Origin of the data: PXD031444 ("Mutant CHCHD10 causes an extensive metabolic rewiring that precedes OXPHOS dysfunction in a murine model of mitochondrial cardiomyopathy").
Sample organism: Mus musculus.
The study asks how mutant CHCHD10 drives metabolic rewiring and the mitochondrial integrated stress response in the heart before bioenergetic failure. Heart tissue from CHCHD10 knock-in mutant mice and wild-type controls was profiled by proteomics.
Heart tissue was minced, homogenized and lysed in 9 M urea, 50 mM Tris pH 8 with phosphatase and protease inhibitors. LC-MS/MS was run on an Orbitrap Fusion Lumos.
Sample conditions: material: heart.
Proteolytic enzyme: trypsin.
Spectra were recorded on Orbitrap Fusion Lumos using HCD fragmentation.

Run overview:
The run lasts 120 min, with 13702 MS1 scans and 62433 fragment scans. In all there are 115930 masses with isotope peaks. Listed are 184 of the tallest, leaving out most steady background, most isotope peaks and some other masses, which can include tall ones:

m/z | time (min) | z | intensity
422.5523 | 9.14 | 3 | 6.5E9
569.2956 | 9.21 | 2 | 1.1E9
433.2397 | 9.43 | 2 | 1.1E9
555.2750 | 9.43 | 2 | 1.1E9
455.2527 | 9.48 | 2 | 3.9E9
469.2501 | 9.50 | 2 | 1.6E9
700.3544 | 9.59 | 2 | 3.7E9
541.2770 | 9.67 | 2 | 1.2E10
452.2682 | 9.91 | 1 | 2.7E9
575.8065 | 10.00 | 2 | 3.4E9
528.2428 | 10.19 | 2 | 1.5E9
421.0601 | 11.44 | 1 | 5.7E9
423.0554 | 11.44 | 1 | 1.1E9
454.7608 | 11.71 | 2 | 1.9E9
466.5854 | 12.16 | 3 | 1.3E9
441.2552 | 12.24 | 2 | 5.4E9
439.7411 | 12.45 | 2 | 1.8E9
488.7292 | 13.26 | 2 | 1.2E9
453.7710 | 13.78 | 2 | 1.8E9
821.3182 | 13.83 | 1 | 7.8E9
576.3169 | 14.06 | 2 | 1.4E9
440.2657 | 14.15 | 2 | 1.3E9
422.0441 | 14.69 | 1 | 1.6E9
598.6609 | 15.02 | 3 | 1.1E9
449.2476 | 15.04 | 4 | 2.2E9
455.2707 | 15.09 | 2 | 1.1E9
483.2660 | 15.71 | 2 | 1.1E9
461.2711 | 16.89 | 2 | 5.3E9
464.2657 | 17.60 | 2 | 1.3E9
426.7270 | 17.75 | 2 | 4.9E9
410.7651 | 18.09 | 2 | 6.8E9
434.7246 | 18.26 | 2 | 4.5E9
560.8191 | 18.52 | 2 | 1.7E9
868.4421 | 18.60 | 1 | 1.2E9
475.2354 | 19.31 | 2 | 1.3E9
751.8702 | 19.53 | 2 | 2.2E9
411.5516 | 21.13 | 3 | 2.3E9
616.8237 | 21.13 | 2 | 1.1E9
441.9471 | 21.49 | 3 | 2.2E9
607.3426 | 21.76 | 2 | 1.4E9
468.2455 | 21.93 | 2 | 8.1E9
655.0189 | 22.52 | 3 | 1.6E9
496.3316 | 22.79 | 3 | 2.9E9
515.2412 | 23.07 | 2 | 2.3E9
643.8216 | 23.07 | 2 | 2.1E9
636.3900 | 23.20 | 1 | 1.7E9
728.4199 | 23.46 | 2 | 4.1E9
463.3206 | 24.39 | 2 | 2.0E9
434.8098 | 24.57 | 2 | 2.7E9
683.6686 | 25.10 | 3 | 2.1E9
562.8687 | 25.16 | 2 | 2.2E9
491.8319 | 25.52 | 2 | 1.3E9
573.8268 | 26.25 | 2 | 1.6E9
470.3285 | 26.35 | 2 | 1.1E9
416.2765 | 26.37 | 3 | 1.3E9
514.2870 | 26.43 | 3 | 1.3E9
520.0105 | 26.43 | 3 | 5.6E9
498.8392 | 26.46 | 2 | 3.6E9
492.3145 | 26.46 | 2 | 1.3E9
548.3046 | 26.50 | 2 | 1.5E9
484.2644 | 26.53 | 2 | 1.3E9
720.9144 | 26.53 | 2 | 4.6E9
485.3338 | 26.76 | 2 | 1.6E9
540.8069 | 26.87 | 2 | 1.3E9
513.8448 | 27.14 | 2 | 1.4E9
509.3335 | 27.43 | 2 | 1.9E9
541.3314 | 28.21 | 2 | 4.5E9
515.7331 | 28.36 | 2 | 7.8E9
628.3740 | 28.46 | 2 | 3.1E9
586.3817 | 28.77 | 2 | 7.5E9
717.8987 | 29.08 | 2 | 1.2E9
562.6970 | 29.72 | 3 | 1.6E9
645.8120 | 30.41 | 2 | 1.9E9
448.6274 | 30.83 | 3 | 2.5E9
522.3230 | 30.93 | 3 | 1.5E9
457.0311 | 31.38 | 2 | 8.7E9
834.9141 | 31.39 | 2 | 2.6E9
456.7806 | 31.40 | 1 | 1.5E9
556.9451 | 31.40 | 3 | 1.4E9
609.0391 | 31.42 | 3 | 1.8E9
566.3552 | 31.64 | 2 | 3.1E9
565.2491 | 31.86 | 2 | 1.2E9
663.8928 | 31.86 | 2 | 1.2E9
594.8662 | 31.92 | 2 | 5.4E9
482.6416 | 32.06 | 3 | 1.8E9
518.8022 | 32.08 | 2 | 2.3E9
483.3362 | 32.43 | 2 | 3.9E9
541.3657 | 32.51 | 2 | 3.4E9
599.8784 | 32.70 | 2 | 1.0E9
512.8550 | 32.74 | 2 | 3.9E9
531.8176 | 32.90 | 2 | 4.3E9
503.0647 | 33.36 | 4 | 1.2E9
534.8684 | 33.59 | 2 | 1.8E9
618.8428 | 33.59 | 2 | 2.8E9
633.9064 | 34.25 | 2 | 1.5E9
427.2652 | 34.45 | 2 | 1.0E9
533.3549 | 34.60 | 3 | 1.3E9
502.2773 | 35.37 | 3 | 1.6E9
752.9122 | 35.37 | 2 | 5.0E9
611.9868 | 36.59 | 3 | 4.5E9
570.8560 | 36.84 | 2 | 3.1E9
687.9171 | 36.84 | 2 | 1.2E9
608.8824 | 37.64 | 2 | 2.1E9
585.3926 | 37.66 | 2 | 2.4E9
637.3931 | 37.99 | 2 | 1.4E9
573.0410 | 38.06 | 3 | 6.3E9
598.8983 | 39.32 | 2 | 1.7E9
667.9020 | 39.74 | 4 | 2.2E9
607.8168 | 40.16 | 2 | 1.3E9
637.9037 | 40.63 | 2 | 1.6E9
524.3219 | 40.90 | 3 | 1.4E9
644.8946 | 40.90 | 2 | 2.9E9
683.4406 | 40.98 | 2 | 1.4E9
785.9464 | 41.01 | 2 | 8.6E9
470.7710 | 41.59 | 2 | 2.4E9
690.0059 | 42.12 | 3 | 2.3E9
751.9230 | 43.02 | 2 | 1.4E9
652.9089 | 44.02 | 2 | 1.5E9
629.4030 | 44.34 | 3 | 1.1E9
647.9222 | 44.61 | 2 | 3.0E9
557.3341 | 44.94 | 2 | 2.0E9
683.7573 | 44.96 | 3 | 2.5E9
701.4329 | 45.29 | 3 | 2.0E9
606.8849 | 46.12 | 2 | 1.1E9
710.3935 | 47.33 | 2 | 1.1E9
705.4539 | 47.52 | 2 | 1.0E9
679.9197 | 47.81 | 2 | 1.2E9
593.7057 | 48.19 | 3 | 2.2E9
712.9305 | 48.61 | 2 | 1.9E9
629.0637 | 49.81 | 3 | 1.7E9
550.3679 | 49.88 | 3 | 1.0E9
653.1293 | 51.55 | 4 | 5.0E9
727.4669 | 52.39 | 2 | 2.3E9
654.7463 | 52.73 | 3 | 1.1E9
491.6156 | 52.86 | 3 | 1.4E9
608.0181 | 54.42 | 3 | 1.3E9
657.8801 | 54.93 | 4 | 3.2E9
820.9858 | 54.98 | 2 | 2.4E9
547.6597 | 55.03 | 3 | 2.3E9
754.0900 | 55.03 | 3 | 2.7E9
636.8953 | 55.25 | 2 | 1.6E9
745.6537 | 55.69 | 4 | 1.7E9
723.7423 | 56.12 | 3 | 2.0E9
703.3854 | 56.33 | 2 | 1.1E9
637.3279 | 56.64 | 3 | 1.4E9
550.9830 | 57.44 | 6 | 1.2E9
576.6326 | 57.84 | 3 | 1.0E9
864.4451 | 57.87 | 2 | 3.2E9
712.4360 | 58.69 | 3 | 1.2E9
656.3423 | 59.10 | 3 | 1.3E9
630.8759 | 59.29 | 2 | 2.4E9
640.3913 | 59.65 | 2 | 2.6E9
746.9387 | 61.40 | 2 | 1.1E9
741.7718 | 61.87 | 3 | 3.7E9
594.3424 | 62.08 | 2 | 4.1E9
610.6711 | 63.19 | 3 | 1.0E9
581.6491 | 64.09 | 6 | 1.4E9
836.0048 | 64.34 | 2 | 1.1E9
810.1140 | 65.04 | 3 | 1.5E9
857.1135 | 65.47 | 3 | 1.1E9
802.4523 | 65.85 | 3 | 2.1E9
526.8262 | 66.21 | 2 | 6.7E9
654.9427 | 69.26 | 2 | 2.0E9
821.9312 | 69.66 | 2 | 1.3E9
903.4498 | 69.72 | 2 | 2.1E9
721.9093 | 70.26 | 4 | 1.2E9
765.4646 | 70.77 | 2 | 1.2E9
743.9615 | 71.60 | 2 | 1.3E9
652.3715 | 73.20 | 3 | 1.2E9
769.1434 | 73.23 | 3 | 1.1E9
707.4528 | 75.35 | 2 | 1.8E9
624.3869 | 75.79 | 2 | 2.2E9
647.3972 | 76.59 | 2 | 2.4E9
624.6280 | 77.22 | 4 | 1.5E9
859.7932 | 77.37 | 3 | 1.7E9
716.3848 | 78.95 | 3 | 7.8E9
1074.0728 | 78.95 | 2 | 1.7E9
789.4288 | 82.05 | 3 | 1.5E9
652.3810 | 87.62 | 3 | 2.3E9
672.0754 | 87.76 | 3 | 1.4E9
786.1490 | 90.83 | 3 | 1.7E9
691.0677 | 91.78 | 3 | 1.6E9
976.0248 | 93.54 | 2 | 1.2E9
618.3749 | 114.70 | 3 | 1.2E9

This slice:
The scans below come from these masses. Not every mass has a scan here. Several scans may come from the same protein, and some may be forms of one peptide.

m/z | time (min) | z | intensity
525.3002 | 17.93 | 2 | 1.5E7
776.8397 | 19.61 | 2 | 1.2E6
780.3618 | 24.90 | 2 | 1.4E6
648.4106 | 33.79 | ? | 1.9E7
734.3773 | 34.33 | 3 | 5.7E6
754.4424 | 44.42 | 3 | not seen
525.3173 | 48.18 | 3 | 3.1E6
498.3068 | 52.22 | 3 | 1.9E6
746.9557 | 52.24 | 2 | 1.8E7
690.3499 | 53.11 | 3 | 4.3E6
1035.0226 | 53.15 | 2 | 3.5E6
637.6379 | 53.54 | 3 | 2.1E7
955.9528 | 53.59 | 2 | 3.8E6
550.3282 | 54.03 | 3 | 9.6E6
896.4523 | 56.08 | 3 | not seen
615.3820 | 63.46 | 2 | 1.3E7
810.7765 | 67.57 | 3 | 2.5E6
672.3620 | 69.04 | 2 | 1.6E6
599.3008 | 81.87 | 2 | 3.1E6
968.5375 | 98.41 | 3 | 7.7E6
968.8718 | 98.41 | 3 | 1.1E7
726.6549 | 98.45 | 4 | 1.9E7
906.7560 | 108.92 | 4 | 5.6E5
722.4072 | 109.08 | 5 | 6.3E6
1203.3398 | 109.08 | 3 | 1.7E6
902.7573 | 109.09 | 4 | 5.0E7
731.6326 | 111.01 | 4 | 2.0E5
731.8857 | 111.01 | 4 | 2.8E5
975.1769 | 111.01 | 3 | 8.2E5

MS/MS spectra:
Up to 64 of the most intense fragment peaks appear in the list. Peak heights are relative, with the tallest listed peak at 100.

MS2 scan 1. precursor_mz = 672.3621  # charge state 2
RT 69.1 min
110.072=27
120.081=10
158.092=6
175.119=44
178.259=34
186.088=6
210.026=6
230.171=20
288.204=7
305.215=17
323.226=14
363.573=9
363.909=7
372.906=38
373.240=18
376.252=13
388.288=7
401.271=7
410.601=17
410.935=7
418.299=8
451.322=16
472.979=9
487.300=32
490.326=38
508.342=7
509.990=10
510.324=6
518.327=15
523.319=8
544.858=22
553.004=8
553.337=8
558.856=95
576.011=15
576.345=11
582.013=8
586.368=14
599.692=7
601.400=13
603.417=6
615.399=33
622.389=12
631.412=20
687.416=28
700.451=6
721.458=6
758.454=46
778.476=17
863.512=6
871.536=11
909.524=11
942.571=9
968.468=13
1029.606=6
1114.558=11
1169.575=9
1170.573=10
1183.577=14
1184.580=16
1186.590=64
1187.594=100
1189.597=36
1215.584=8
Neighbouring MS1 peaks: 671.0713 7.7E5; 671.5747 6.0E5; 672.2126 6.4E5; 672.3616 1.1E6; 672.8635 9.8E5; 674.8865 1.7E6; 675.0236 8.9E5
Fragment annotation: 120.081 Imm-F | 158.092 y1-NH3 | 175.119 y1 | 305.215 tag ion | 376.252 b1 | 523.319 b2 | 622.389 b3 | 721.458 b4 | 778.476 b5 | 909.524 b6 | 968.468 y8
Proposed peptide: [+304.2071]-AFVVGMMER
Posterior probability: 0.90
Other candidates: none close
Looks chimeric with: [+304.2071]-LK[+304.2071]EHIIGQESAIATVGAAIR, charge 4, m/z 672.15; its peaks: 288.204 y2 | 487.300 y5 | 586.368 y6 | 687.416 y7 | 758.454 y8 | 871.536 y9 | 942.571 y10 | 1029.606 y11

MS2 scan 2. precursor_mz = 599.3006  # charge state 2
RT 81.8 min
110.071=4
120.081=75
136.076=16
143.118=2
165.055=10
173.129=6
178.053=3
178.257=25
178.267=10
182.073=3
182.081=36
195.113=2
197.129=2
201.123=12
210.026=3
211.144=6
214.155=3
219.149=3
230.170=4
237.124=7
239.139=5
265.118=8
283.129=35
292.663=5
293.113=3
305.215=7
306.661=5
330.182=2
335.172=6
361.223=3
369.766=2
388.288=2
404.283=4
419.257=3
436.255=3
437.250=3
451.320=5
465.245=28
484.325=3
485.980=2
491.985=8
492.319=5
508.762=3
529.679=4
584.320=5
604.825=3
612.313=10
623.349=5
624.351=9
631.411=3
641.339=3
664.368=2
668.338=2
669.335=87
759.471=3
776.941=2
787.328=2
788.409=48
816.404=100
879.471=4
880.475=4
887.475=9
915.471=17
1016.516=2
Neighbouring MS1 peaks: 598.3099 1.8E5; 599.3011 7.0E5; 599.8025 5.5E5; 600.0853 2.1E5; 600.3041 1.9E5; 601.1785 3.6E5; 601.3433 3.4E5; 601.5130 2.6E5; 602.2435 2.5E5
Fragment annotation: 120.081 Imm-F | 136.076 Imm-Y | 173.129 int(VT-CO) | 182.081 y1 | 201.123 int(VT) | 265.118 y2-H2O | 283.129 y2 | 305.215 tag ion | 437.250 a1 | 465.245 b1 | 584.320 a2 | 612.313 b2 | 641.339 a3 | 669.335 b3 | 788.409 a4 | 816.404 b4 | 887.475 a5 | 915.471 b5 | 1016.516 b6
Proposed peptide: [+304.2071]-C[+57.0215]FGFVTY
Posterior probability: 0.99
Other candidates: none close

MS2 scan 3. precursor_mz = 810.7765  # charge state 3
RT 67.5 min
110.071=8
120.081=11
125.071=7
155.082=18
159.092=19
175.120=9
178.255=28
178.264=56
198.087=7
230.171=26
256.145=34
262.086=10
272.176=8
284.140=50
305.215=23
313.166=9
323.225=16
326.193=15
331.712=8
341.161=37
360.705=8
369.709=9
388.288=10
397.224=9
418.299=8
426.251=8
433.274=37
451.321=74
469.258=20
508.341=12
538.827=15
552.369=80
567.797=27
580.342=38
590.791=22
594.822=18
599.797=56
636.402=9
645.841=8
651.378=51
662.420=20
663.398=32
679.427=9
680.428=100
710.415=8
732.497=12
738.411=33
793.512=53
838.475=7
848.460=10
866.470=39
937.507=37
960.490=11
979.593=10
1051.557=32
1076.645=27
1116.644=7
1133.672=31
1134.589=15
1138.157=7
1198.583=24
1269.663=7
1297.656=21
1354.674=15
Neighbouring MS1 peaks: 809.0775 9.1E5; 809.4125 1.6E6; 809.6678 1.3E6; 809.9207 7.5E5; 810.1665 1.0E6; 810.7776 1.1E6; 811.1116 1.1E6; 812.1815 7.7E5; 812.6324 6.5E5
Fragment annotation: 120.081 Imm-F | 155.082 int(GP) | 159.092 Imm-W | 256.145 int(PW-CO) | 262.086 int(NM[+15.9949]) | 284.140 int(PW) | 305.215 tag ion | 331.712 y3-H2O^2+ | 341.161 int(GPW) | 397.224 int(PWI) | 433.274 b1 | 451.321 y1 | 538.827 y6^2+ | 552.369 y2 | 580.342 b2 | 651.378 b3 | 662.420 y3-H2O | 663.398 y3-NH3 | 680.428 y3 | 710.415 a4 | 738.411 b4 | 793.512 y4 | 838.475 a5 | 848.460 b5-H2O | 866.470 b5 | 937.507 b6 | 979.593 y5 | 1051.557 b7 | 1076.645 y6 | 1116.644 y7-NH3 | 1133.672 y7 | 1134.589 b8-CH4SO | 1198.583 b8 | 1269.663 a9 | 1297.656 b9 | 1354.674 b10
Proposed peptide: [+304.2071]-QFASQANM[+15.9949]VGPWIQTK[+304.2071]
Posterior probability: 0.99
Other candidates: none close

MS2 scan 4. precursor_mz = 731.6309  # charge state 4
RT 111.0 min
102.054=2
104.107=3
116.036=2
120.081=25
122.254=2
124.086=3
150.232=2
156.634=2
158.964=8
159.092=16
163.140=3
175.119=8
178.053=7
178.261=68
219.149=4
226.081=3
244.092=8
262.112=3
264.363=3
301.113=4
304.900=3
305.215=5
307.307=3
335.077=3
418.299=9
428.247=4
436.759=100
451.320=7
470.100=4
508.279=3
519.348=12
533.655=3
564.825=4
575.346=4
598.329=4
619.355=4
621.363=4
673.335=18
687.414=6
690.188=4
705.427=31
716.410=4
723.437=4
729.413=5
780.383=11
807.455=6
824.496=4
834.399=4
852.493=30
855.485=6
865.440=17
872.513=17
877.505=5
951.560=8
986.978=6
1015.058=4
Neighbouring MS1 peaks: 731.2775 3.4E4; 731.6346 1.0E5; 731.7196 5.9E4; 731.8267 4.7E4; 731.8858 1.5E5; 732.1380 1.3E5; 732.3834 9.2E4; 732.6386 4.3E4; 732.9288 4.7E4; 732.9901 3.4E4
Fragment annotation: 102.054 Imm-E | 120.081 Imm-F | 159.092 Imm-W | 175.119 y1 | 226.081 int(NE-H2O) | 244.092 int(NE) | 301.113 int(NEG) | 305.215 tag ion | 418.299 b1 | 428.247 y7-NH3^2+ | 436.759 y7^2+ | 519.348 b2 | 619.355 y5 | 673.335 y11^2+ | 687.414 b3-H2O | 705.427 b3 | 780.383 y13^2+ | 824.496 a4 | 852.493 b4 | 855.485 y7-NH3 | 865.440 y15^2+ | 872.513 y7 | 951.560 b5 | 986.978 y17^2+
Proposed peptide: [+304.2071]-LTWFVNEGLVDGWDDPRFPTVR
Posterior probability: 0.99
Other candidates: none close

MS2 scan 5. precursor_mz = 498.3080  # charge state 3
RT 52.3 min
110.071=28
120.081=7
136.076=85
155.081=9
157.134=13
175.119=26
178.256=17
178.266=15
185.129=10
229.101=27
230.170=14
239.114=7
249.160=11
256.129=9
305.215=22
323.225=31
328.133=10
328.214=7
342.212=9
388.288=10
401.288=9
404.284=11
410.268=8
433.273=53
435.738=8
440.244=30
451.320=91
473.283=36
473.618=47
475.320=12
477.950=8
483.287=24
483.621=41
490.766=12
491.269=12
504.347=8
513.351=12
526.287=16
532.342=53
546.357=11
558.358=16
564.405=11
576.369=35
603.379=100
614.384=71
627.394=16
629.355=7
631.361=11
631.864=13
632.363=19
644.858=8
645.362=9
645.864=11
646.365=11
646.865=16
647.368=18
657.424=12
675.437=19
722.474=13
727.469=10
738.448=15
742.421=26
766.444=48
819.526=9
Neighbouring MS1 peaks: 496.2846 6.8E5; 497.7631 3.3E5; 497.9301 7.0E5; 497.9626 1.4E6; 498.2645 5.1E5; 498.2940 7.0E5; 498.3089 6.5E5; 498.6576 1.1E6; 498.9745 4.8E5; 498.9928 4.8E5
Fragment annotation: 136.076 Imm-Y | 305.215 tag ion | 433.273 b1 | 451.320 y1 | 504.347 a2 | 532.342 b2 | 603.379 b3 | 614.384 y2 | 727.469 y3 | 738.448 a4 | 766.444 b4
Proposed peptide: [+304.2071]-QVAYIYK[+304.2071]
Posterior probability: 0.99
Other candidates: none close
Looks chimeric with: [+304.2071]-VATVPGTLK[+304.2071], charge 3, m/z 498.66; its peaks: 475.320 b2 | 564.405 y2 | 576.369 b3 | 675.437 b4 | 722.474 y4 | 819.526 y5

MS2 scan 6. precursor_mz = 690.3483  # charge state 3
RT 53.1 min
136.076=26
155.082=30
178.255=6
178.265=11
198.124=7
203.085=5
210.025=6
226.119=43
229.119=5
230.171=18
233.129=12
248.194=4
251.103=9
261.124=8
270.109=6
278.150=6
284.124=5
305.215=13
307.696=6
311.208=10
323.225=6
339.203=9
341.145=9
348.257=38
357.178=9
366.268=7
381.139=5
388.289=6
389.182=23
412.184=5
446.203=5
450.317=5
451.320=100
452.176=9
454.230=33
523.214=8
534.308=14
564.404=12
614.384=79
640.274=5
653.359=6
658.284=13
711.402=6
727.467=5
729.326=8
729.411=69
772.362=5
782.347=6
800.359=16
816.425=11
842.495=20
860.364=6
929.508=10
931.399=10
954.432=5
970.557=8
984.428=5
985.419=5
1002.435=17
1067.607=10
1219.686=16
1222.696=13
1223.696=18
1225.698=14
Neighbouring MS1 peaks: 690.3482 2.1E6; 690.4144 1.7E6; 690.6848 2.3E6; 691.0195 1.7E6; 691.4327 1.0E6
Fragment annotation: 136.076 Imm-Y | 155.082 int(GP) | 203.085 b2 | 226.119 int(APG) | 229.119 int(LD) | 233.129 int(PY-CO) | 261.124 int(PY) | 270.109 int(GPD) | 284.124 int(PDA) | 305.215 tag ion | 307.696 y2^2+ | 339.203 int(PGAL) | 341.145 int(GPDA) | 357.178 int(GALD) | 389.182 int(PYQ) | 446.203 int(PYQG) | 451.320 y1 | 454.230 int(PGALD) | 534.308 y7^2+ | 614.384 y2 | 658.284 int(PYQGPD) | 711.402 y3-H2O | 729.411 y3 | 842.495 y4 | 860.364 b8 | 931.399 b9 | 970.557 y6 | 984.428 b10-H2O | 985.419 b10-NH3 | 1002.435 b10 | 1067.607 y7
Proposed peptide: MAPYQGPDAAPGALDYK[+304.2071]
Posterior probability: 0.99
Other candidates: none close

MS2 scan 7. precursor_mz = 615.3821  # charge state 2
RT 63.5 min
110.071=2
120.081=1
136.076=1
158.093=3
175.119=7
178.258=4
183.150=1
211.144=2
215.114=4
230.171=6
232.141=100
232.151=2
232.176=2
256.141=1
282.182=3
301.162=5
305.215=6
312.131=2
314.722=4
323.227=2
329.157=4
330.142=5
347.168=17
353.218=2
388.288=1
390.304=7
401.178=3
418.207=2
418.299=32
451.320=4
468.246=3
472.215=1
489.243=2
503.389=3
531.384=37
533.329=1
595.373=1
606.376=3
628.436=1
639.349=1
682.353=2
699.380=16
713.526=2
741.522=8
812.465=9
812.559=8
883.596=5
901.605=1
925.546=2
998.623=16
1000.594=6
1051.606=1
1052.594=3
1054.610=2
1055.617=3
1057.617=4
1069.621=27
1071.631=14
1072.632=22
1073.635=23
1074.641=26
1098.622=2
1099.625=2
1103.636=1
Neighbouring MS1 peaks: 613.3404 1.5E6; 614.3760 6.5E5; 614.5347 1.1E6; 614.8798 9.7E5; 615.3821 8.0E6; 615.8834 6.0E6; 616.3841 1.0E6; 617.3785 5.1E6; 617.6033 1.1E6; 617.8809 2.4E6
Fragment annotation: 158.093 y1-NH3 | 175.119 y1 | 183.150 int(LP-CO) | 211.144 int(LP) | 215.114 y2-NH3 | 232.141 y2 | 282.182 int(PLA) | 305.215 tag ion | 329.157 y3-H2O | 330.142 y3-NH3 | 347.168 y3 | 353.218 int(PLAA) | 390.304 a1 | 401.178 y4-NH3 | 418.207 y4 | 418.299 b1 | 468.246 int(PLAAN[+0.9840]) | 472.215 y5-NH3 | 489.243 y5 | 503.389 a2 | 531.384 b2 | 606.376 precursor-H2O^2+ | 628.436 b3 | 682.353 y7-NH3 | 699.380 y7 | 713.526 a4 | 741.522 b4 | 812.465 y8 | 812.559 b5 | 883.596 b6 | 998.623 b7
Proposed peptide: [+304.2071]-LLPLAAN[+0.9840]GR
Posterior probability: 0.99
Other candidates: none close

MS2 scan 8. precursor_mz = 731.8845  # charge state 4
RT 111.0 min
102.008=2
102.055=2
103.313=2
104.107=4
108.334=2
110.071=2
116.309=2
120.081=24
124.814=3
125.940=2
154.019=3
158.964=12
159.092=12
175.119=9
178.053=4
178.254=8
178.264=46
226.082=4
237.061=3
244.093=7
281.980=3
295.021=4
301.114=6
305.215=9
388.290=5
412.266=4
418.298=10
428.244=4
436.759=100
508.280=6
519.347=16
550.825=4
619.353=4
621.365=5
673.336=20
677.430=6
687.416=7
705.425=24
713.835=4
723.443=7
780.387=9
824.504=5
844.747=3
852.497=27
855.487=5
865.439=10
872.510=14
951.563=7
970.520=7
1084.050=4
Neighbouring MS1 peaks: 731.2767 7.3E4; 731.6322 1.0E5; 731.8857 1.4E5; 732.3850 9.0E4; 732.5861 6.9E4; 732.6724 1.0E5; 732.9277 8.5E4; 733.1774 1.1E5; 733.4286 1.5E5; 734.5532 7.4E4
Fragment annotation: 102.055 Imm-E | 120.081 Imm-F | 159.092 Imm-W | 175.119 y1 | 226.082 int(NE-H2O) | 244.093 int(NE) | 301.114 int(NEG) | 305.215 tag ion | 418.298 b1 | 428.244 y7-NH3^2+ | 436.759 y7^2+ | 519.347 b2 | 619.353 y5 | 673.336 y11^2+ | 677.430 a3 | 687.416 b3-H2O | 705.425 b3 | 780.387 y13^2+ | 824.504 a4 | 852.497 b4 | 855.487 y7-NH3 | 865.439 y15^2+ | 872.510 y7 | 951.563 b5 | 970.520 y8-NH3
Proposed peptide: [+304.2071]-LTWFVNEGLVDGWDDPRFPTVR as its M+1 isotope
Posterior probability: 0.98
Other candidates: none close

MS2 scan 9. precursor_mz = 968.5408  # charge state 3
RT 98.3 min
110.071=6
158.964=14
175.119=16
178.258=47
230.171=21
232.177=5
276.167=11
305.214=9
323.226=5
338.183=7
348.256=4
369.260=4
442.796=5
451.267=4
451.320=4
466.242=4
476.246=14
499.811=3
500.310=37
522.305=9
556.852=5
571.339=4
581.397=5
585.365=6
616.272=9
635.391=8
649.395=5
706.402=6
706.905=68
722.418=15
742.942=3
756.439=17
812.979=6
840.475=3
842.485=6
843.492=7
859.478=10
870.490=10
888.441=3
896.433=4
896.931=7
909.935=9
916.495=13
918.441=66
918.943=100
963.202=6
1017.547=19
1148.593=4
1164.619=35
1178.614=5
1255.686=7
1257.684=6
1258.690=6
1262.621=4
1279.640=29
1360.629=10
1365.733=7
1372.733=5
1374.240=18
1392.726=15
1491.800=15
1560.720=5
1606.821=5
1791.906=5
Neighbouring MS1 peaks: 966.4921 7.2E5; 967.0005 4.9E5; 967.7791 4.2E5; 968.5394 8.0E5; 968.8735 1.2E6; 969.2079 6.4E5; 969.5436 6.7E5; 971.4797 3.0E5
Fragment annotation: 110.071 Imm-H | 175.119 y1 | 305.214 tag ion | 338.183 y2 | 369.260 b1^2+ | 442.796 b2^2+ | 451.267 y3 | 500.310 b3^2+ | 522.305 y4 | 556.852 b4^2+ | 585.365 b5^2+ | 635.391 y5 | 649.395 b6^2+ | 706.905 b7^2+ | 722.418 y6 | 756.439 b8^2+ | 812.979 b9^2+ | 859.478 y7 | 870.490 b10^2+ | 916.495 y8 | 1017.547 y9 | 1164.619 y10 | 1262.621 y11-NH3 | 1279.640 y11 | 1392.726 y12 | 1491.800 y13 | 1606.821 y14 | 1791.906 y16
Proposed peptide: [+304.2071]-K[+304.2071]FDLGQDVIDFTGHSLALYR
Posterior probability: 0.99
Other candidates: none close

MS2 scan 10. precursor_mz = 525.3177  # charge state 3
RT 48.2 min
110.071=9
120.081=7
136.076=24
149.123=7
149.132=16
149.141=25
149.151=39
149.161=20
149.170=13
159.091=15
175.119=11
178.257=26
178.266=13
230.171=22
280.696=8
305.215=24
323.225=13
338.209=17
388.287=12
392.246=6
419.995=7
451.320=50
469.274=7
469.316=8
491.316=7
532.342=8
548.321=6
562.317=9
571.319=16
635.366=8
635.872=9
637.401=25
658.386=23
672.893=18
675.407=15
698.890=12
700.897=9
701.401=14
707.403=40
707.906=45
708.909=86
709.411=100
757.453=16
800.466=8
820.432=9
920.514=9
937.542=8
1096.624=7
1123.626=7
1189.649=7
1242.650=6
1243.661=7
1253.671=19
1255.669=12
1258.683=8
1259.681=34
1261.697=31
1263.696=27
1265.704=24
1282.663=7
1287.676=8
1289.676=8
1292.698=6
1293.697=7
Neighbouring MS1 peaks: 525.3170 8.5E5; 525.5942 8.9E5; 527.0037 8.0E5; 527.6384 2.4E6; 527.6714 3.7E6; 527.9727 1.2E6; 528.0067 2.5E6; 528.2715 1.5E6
Fragment annotation: 136.076 Imm-Y | 159.091 Imm-W | 280.696 b2^2+ | 305.215 tag ion | 338.209 b3^2+ | 451.320 y1 | 469.274 b5^2+ | 562.317 b6^2+ | 637.401 y2 | 658.386 b3-NH3 | 675.407 b3 | 757.453 b4-NH3 | 800.466 y3 | 920.514 b5-NH3 | 937.542 b5 | 1123.626 b6
Proposed peptide: [+304.2071]-VRDVYWK[+304.2071]
Posterior probability: 0.98
Other candidates: none close

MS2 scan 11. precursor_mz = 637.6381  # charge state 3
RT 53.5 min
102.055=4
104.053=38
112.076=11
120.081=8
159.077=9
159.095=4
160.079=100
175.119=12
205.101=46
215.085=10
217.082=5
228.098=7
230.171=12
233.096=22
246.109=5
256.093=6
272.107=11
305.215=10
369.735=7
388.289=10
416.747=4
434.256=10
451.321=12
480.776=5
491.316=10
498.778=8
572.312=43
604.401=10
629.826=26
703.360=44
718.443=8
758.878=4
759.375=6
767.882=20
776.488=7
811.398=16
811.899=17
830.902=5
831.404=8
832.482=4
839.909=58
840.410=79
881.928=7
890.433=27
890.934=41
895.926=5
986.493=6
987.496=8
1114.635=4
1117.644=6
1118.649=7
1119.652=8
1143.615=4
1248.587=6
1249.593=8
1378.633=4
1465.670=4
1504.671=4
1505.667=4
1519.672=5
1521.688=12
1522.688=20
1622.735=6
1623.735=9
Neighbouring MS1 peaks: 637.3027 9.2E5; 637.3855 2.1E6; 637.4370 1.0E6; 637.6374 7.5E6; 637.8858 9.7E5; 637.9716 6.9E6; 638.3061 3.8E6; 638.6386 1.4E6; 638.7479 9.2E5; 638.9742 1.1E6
Fragment annotation: 102.055 Imm-E | 104.053 Imm-M | 120.081 Imm-F | 159.077 int(TG) | 175.119 y1 | 205.101 a2 | 215.085 b2-H2O | 217.082 int(SE) | 228.098 int(TGS-H2O) | 233.096 b2 | 246.109 int(TGS) | 272.107 b3-H2O | 305.215 tag ion | 369.735 y3^2+ | 434.256 y4^2+ | 498.778 y5^2+ | 572.312 y6^2+ | 629.826 y7^2+ | 703.360 y8^2+ | 758.878 y9-H2O^2+ | 759.375 y9-NH3^2+ | 767.882 y9^2+ | 811.398 y10^2+ | 811.899 y10^2+ isotope | 830.902 y11-H2O^2+ | 831.404 y11-H2O^2+ isotope | 839.909 y11^2+ | 840.410 y11^2+ isotope | 890.433 y12^2+ | 890.934 y12^2+ isotope | 1143.615 y6
Proposed peptide: MTGSEFDFEEMK[+304.2071]R
Posterior probability: 0.99
Other candidates: none close

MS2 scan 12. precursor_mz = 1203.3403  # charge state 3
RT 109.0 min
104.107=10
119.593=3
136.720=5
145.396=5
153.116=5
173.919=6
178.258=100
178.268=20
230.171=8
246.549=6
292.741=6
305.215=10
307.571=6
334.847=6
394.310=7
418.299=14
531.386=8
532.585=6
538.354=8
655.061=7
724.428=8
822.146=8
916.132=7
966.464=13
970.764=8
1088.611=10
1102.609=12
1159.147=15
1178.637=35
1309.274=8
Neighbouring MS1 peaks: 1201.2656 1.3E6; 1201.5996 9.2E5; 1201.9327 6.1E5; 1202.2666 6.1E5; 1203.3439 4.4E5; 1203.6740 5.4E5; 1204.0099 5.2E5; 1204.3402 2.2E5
Fragment annotation: 305.215 tag ion | 418.299 b1 | 531.386 b2 | 538.354 y2 | 724.428 y4 | 966.464 b5 | 1102.609 b13^2+ | 1159.147 b14^2+ | 1178.637 y9
Proposed peptide: [+304.2071]-LIC[+57.0215]C[+57.0215]DILDVLDK[+304.2071]HLIPAANTGESK[+304.2071]
Posterior probability: 0.90
Other candidates: none close

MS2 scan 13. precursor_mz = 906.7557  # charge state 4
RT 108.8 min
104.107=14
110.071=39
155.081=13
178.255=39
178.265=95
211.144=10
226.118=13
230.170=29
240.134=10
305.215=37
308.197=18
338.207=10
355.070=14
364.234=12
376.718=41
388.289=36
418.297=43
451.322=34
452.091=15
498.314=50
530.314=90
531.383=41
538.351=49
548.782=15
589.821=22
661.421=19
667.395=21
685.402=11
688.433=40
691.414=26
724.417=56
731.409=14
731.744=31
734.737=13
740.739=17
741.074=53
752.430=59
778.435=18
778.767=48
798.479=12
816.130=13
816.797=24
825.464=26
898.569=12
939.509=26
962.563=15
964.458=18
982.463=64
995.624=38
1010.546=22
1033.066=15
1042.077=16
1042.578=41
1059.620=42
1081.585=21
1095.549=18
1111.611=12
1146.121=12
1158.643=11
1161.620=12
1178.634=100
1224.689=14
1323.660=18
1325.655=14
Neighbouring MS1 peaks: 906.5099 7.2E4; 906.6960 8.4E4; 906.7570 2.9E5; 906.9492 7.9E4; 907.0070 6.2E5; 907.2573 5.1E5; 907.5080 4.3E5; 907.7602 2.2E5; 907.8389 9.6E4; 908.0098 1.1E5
Fragment annotation: no ion series assigned
Proposed peptide: not identified

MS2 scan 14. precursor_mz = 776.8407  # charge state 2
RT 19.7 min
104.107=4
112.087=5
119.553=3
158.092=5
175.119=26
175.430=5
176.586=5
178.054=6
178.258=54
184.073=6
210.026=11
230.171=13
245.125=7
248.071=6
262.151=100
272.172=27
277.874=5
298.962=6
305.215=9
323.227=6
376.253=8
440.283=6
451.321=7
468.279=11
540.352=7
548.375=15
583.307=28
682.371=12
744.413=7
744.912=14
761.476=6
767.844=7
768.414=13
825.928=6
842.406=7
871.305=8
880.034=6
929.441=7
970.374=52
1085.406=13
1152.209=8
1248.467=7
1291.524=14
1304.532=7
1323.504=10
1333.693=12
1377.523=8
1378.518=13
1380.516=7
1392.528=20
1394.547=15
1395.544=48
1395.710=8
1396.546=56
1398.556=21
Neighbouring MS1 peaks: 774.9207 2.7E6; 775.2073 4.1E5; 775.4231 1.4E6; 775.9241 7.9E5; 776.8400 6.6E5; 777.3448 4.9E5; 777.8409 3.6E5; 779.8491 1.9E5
Fragment annotation: 112.087 Imm-R-NH3 | 158.092 y1-NH3 | 175.119 y1 | 245.125 y2-NH3 | 262.151 y2 | 305.215 tag ion | 440.283 a1 | 468.279 b1 | 583.307 b2 | 682.371 b3 | 842.406 b4 | 871.305 y7 | 929.441 b5 | 970.374 y8 | 1085.406 y9 | 1291.524 b8
Proposed peptide: [+304.2071]-YDVC[+57.0215]SC[+57.0215]SDSR
Posterior probability: 0.99
Other candidates: none close

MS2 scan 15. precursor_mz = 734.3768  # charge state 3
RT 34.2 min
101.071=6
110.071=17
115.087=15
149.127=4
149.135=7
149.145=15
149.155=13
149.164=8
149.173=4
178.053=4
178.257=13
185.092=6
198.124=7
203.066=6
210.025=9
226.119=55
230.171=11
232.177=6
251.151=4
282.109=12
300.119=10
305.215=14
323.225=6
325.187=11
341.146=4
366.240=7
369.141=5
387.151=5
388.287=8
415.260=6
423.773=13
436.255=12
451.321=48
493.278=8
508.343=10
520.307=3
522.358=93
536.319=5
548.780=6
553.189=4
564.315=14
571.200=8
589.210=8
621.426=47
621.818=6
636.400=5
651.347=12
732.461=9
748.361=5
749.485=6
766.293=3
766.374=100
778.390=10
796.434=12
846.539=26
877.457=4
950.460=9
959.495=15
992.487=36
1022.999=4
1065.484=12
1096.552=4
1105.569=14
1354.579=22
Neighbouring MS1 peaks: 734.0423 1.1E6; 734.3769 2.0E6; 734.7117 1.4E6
Fragment annotation: 101.071 Imm-Q | 110.071 Imm-H | 305.215 tag ion | 369.141 int(QEE-H2O) | 387.151 int(QEE) | 451.321 y1 | 508.343 y2 | 520.307 b2 | 548.780 y6^2+ | 621.818 b8^2+ | 636.400 y3 | 778.390 b4 | 796.434 y4 | 877.457 b5 | 959.495 y5 | 992.487 b6 | 1096.552 y6 | 1105.569 b7
Proposed peptide: [+304.2071]-SQEEVDIHYC[+57.0215]QGK[+304.2071]
Posterior probability: 0.99
Other candidates: none close
Looks chimeric with: [+304.2071]-MGASDPSDSSDPQVAK[+304.2071], charge 3, m/z 734.04; its peaks: 493.278 b2 | 522.358 y2 | 564.315 b3 | 621.426 y3 | 651.347 b4 | 749.485 y4 | 766.374 b5 | 846.539 y5 | 950.460 b7 | 1065.484 b8 | 1354.579 b11

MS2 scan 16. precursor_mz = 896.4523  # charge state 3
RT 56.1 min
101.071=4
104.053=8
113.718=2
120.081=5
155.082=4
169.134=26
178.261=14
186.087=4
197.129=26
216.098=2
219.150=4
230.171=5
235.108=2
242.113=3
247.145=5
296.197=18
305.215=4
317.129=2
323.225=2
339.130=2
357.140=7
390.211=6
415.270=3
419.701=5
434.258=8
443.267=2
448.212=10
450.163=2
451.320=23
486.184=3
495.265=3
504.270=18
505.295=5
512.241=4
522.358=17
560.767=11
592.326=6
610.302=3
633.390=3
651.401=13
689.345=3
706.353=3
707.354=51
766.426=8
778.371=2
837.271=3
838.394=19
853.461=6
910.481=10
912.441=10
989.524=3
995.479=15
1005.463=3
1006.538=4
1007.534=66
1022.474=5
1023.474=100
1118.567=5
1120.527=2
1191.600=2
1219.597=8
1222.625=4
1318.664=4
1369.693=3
Fragment annotation: 101.071 Imm-Q | 104.053 Imm-M | 120.081 Imm-F | 155.082 int(PG) | 169.134 int(PV-CO) | 186.087 int(GQ) | 197.129 int(PV) | 216.098 int(SQ) | 219.150 int(VF-CO) | 235.108 int(FS) | 242.113 int(PGS) | 247.145 int(VF) | 296.197 int(PVV) | 305.215 tag ion | 317.129 int(MGQ) | 357.140 int(PGSD) | 434.258 b1 | 443.267 int(PVVF) | 451.320 y1 | 486.184 int(PGSDE) | 495.265 y7-H2O^2+ | 504.270 y7^2+ | 505.295 b2 | 522.358 y2 | 592.326 b3 | 633.390 y3-H2O | 651.401 y3 | 689.345 b4-H2O | 707.354 b4 | 766.426 y4 | 838.394 b5 | 853.461 y5 | 910.481 y6 | 989.524 y7-H2O | 995.479 a7 | 1005.463 b7-H2O | 1007.534 y7 | 1023.474 b7 | 1118.567 y8-NH3 | 1120.527 b8 | 1191.600 a9 | 1219.597 b9 | 1222.625 y9 | 1318.664 b10 | 1369.693 y10
Proposed peptide: [+304.2071]-EASDMGQPVVFSQPGSDEAK[+304.2071]
Posterior probability: 0.99
Other candidates: none close

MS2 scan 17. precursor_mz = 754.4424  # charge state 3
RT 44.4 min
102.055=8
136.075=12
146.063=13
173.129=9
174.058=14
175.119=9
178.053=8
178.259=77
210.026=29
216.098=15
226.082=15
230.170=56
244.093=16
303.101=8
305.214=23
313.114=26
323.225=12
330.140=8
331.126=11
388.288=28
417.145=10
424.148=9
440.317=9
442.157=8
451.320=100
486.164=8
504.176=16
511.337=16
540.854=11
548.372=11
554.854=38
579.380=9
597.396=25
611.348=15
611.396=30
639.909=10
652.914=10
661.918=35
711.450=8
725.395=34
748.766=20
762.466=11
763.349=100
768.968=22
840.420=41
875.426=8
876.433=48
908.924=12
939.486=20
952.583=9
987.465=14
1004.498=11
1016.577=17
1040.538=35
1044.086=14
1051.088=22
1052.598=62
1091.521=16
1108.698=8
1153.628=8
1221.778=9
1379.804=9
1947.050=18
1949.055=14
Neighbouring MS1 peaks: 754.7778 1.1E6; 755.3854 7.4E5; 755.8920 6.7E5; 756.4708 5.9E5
Fragment annotation: 305.214 tag ion | 451.320 y1 | 511.337 b4^2+ | 554.854 b5^2+ | 611.348 y2 | 611.396 b6^2+ | 652.914 b7-H2O^2+ | 661.918 b7^2+ | 711.450 b8^2+ | 725.395 y3 | 748.766 precursor-NH3^3+ | 768.968 b9^2+ | 840.420 y4 | 939.486 y5 | 1040.538 y6 | 1108.698 b5 | 1153.628 y7 | 1221.778 b6
Proposed peptide: [+304.2071]-GK[+304.2071]INSITVDNC[+57.0215]K[+304.2071]
Posterior probability: 0.99
Other candidates: none close

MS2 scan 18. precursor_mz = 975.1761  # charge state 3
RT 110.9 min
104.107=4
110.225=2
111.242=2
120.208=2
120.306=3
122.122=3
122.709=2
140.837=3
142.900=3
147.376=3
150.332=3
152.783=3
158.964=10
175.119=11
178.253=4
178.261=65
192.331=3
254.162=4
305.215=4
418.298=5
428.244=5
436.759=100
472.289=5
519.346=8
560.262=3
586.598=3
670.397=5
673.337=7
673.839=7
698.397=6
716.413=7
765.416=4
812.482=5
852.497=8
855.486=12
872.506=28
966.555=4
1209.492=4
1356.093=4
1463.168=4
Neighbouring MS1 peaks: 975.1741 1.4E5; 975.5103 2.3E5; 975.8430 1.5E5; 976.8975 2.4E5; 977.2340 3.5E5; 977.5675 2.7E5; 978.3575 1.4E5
Same neutral mass as scan 4, at another charge and at about the same time. The peaks in common include that scan's b1, b2, b4, y1, y7, y7^2+ and y11^2+.
Fragment annotation: 175.119 y1 | 254.162 int(PR) | 305.215 tag ion | 418.298 b1 | 428.244 y7-NH3^2+ | 436.759 y7^2+ | 472.289 y4 | 519.346 b2 | 673.337 y11^2+ | 673.839 y11^2+ isotope | 698.397 int(PRFPTV) | 852.497 b4 | 855.486 y7-NH3 | 872.506 y7
Proposed peptide: [+304.2071]-LTWFVNEGLVDGWDDPRFPTVR
Posterior probability: 0.90
Other candidates: none close

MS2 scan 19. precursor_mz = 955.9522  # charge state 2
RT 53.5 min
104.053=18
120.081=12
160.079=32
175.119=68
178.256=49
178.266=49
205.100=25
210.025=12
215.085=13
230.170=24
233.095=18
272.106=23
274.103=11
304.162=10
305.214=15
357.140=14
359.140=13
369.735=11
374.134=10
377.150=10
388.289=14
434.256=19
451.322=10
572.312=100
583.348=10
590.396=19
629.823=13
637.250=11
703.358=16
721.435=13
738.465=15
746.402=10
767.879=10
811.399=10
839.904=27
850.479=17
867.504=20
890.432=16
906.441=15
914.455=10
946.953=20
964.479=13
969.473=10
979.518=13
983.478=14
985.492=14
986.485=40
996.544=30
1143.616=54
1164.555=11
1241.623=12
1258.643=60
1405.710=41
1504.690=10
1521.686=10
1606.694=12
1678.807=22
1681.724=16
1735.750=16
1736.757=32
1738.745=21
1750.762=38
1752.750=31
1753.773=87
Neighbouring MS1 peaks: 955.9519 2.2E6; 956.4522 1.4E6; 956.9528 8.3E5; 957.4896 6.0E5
Same neutral mass as scan 11, at another charge and at about the same time. The peaks in common include that scan's y6, y6^2+, y7^2+, y8^2+, y9^2+, y10^2+, y11^2+ and y12^2+.
Fragment annotation: 104.053 Imm-M | 120.081 Imm-F | 175.119 y1 | 205.100 a2 | 215.085 b2-H2O | 233.095 b2 | 272.106 b3-H2O | 274.103 int(GSE) | 305.214 tag ion | 359.140 b4-H2O | 377.150 b4 | 572.312 y6^2+ | 590.396 y2-NH3 | 629.823 y7^2+ | 703.358 y8^2+ | 721.435 y3-NH3 | 738.465 y3 | 767.879 y9^2+ | 811.399 y10^2+ | 839.904 y11^2+ | 850.479 y4-NH3 | 867.504 y4 | 890.432 y12^2+ | 946.953 precursor-H2O^2+ | 979.518 y5-NH3 | 996.544 y5 | 1143.616 y6 | 1241.623 y7-NH3 | 1258.643 y7 | 1405.710 y8 | 1678.807 y11
Proposed peptide: MTGSEFDFEEMK[+304.2071]R
Posterior probability: 0.99
Other candidates: none close

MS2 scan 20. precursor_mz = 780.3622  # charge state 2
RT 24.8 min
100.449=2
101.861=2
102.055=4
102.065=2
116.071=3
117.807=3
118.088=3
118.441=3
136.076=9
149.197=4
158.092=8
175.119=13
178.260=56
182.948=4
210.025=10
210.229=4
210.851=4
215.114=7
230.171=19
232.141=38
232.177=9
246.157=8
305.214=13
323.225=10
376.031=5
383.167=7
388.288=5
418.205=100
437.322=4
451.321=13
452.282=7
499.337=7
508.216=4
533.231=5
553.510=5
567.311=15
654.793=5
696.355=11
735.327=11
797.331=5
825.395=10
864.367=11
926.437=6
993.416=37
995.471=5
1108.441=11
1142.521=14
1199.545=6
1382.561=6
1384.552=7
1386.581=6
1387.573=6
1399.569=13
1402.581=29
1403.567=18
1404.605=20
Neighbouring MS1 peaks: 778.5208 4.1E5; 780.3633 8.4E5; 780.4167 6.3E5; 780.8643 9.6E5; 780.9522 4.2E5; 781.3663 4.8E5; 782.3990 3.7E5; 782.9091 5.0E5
Fragment annotation: 102.055 Imm-E | 158.092 y1-NH3 | 175.119 y1 | 215.114 y2-NH3 | 232.141 y2 | 305.214 tag ion | 418.205 y4 | 452.282 b1 | 533.231 y5 | 567.311 b2 | 696.355 b3 | 735.327 y7 | 825.395 b4 | 864.367 y8 | 926.437 b5 | 993.416 y9 | 1108.441 y10 | 1142.521 b7 | 1199.545 b8
Proposed peptide: [+304.2071]-FDEETTN[+0.9840]GEGR
Posterior probability: 0.99
Other candidates: none close

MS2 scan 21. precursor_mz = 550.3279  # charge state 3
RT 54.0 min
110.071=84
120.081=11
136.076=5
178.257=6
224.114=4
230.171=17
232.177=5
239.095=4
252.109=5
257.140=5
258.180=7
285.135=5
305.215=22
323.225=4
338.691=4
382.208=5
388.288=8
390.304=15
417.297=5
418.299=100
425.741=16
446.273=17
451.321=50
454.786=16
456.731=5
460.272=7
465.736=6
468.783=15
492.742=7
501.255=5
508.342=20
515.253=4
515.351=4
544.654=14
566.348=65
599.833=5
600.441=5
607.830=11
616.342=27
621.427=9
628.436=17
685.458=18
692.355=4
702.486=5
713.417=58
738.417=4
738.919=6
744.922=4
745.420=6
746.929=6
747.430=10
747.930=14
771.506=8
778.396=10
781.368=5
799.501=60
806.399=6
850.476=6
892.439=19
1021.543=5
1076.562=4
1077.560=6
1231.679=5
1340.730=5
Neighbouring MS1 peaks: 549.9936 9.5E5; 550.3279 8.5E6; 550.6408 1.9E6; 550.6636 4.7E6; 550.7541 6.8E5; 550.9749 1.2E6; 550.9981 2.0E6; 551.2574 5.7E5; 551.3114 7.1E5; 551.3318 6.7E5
Fragment annotation: 110.071 Imm-H | 120.081 Imm-F | 224.114 int(NH-CO) | 252.109 int(NH) | 257.140 int(HF-CO) | 285.135 int(HF) | 305.215 tag ion | 382.208 int(PIGN) | 390.304 a1 | 418.299 b1 | 425.741 y4^2+ | 451.321 y1 | 460.272 b6-NH3^2+ | 468.783 b6^2+ | 515.351 b2 | 544.654 precursor-NH3^3+ | 566.348 y2 | 599.833 b8^2+ | 600.441 a3 | 607.830 y8-NH3^2+ | 616.342 y8^2+ | 628.436 b3 | 685.458 b4 | 713.417 y3 | 771.506 a5 | 799.501 b5 | 850.476 y4 | 1021.543 y6 | 1231.679 y8
Proposed peptide: [+304.2071]-LPIGNHFDK[+304.2071]
Posterior probability: 0.99
Other candidates: none close

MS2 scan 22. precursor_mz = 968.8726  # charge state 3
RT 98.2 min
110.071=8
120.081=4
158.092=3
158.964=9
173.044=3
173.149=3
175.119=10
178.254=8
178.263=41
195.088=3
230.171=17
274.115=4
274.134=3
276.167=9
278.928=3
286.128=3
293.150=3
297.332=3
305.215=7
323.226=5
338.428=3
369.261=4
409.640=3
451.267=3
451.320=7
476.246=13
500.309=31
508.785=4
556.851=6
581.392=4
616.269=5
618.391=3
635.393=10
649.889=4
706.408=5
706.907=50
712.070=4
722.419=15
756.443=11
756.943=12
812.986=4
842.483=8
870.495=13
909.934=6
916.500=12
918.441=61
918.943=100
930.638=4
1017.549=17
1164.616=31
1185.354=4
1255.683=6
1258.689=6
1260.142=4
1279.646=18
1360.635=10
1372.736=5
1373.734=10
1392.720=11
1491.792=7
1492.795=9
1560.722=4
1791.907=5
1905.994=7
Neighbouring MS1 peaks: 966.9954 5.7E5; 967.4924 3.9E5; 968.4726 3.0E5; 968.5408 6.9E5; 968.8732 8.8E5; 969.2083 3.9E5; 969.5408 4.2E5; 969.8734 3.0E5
Fragment annotation: 110.071 Imm-H | 120.081 Imm-F | 158.092 y1-NH3 | 175.119 y1 | 305.215 tag ion | 369.261 b1^2+ | 451.267 y3 | 500.309 b3^2+ | 556.851 b4^2+ | 635.393 y5 | 706.907 b7^2+ | 722.419 y6 | 756.443 b8^2+ | 756.943 b8^2+ isotope | 812.986 b9^2+ | 870.495 b10^2+ | 916.500 y8 | 1017.549 y9 | 1164.616 y10 | 1279.646 y11 | 1392.720 y12 | 1491.792 y13 | 1492.795 y13 isotope | 1791.907 y16
Proposed peptide: [+304.2071]-K[+304.2071]FDLGQDVIDFTGHSLALYR as its M+1 isotope
Posterior probability: 0.99
Other candidates: none close

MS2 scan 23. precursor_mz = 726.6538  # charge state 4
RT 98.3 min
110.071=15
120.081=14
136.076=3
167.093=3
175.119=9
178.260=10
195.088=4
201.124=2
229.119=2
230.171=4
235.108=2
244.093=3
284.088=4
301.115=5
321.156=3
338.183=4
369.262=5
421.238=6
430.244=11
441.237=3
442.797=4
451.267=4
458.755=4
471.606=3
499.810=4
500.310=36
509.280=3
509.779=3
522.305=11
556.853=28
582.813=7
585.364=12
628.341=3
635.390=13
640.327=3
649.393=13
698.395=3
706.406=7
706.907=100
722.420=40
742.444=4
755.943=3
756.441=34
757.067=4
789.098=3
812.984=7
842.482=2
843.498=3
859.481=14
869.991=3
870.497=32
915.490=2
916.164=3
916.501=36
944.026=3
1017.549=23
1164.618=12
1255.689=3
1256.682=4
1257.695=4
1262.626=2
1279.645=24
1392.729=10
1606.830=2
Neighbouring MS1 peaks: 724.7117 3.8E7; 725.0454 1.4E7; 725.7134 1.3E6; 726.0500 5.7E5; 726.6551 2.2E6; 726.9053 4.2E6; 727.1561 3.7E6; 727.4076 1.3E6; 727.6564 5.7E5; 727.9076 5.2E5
The same neutral mass as scan 9, at another charge and at about the same time. Shared peaks include scan 9's y6, y7, y8, y9, y10, y11, y12 and y14.
Fragment annotation: 110.071 Imm-H | 120.081 Imm-F | 136.076 Imm-Y | 167.093 int(GH-CO) | 175.119 y1 | 195.088 int(GH) | 201.124 int(SL) | 229.119 int(DL) | 244.093 int(QD) | 301.115 int(GQD) | 321.156 y2-NH3 | 338.183 y2 | 369.262 b1^2+ | 421.238 y7-H2O^2+ | 430.244 y7^2+ | 442.797 b2^2+ | 451.267 y3 | 458.755 y8^2+ | 500.310 b3^2+ | 509.280 y9^2+ | 509.779 y9^2+ isotope | 522.305 y4 | 556.853 b4^2+ | 582.813 y10^2+ | 585.364 b5^2+ | 635.390 y5 | 640.327 y11^2+ | 649.393 b6^2+ | 698.395 b7-NH3^2+ | 706.907 b7^2+ | 722.420 y6 | 756.441 b8^2+ | 812.984 b9^2+ | 859.481 y7 | 870.497 b10^2+ | 916.501 y8 | 944.026 b11^2+ | 1017.549 y9 | 1164.618 y10 | 1262.626 y11-NH3 | 1279.645 y11 | 1392.729 y12 | 1606.830 y14
Proposed peptide: [+304.2071]-K[+304.2071]FDLGQDVIDFTGHSLALYR
Posterior probability: 0.99
Other candidates: none close

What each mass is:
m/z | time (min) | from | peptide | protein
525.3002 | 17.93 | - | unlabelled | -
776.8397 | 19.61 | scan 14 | [+304.2071]-YDVC[+57.0215]SC[+57.0215]SDSR | Vwf
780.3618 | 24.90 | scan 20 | [+304.2071]-FDEETTN[+0.9840]GEGR | Tmod2
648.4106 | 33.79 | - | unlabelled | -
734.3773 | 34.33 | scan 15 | [+304.2071]-SQEEVDIHYC[+57.0215]QGK[+304.2071] | Vwf
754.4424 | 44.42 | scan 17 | [+304.2071]-GK[+304.2071]INSITVDNC[+57.0215]K[+304.2071] | Cap1
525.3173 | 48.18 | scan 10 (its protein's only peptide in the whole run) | [+304.2071]-VRDVYWK[+304.2071] | Sf3b1 (rests on one peptide)
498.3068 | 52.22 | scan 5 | [+304.2071]-QVAYIYK[+304.2071] | Cap1
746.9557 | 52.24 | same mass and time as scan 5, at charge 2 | [+304.2071]-QVAYIYK[+304.2071] | Cap1
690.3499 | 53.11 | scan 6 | MAPYQGPDAAPGALDYK[+304.2071] | Actn4
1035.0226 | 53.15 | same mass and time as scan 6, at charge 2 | MAPYQGPDAAPGALDYK[+304.2071] | Actn4
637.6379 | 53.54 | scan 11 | MTGSEFDFEEMK[+304.2071]R | Gdi2
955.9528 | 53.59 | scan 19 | MTGSEFDFEEMK[+304.2071]R | Gdi2
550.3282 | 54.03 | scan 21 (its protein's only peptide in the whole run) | [+304.2071]-LPIGNHFDK[+304.2071] | Ndufaf4 (rests on one peptide)
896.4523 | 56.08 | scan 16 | [+304.2071]-EASDMGQPVVFSQPGSDEAK[+304.2071] | Nubpl
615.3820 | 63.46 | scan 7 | [+304.2071]-LLPLAAN[+0.9840]GR | UPF0598 protein C8orf82 homolog (Q8VE95)
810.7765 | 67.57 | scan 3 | [+304.2071]-QFASQANM[+15.9949]VGPWIQTK[+304.2071] | Actn4
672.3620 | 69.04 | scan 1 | [+304.2071]-AFVVGMMER | Vwf
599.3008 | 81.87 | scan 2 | [+304.2071]-C[+57.0215]FGFVTY | Hnrnpa0
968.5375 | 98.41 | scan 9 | [+304.2071]-K[+304.2071]FDLGQDVIDFTGHSLALYR | Gdi2
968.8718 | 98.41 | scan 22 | [+304.2071]-K[+304.2071]FDLGQDVIDFTGHSLALYR as its M+1 isotope | Gdi2
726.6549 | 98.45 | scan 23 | [+304.2071]-K[+304.2071]FDLGQDVIDFTGHSLALYR | Gdi2
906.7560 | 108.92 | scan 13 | unlabelled | -
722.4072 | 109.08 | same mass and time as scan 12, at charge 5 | [+304.2071]-LIC[+57.0215]C[+57.0215]DILDVLDK[+304.2071]HLIPAANTGESK[+304.2071] | Ywhae
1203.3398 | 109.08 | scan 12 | [+304.2071]-LIC[+57.0215]C[+57.0215]DILDVLDK[+304.2071]HLIPAANTGESK[+304.2071] | Ywhae
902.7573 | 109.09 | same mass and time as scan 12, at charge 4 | [+304.2071]-LIC[+57.0215]C[+57.0215]DILDVLDK[+304.2071]HLIPAANTGESK[+304.2071] | Ywhae
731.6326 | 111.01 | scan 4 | [+304.2071]-LTWFVNEGLVDGWDDPRFPTVR | Eprs1
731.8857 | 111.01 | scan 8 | [+304.2071]-LTWFVNEGLVDGWDDPRFPTVR as its M+1 isotope | Eprs1
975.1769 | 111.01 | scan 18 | [+304.2071]-LTWFVNEGLVDGWDDPRFPTVR | Eprs1

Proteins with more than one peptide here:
- Scans 1, 14 and 15: 3 peptides of von Willebrand factor (Vwf, Q8CIZ8). These scans cover residues 610-619, 1298-1306 and 2741-2753 of its 2813 residues.
- Scans 3 and 6: 2 peptides of Alpha-actinin-4 (Actn4, P57780). These scans cover residues 654-669 and 884-900 of its 912 residues.
- Scans 5 and 17: 2 peptides of Adenylyl cyclase-associated protein 1 (Cap1, P40124). These scans cover residues 348-354 and 364-375 of its 474 residues.
- Scans 9, 11, 19, 22 and 23: 2 peptides of Rab GDP dissociation inhibitor beta (Gdi2, Q61598). These scans cover residues 174-193 and 424-436 of its 445 residues.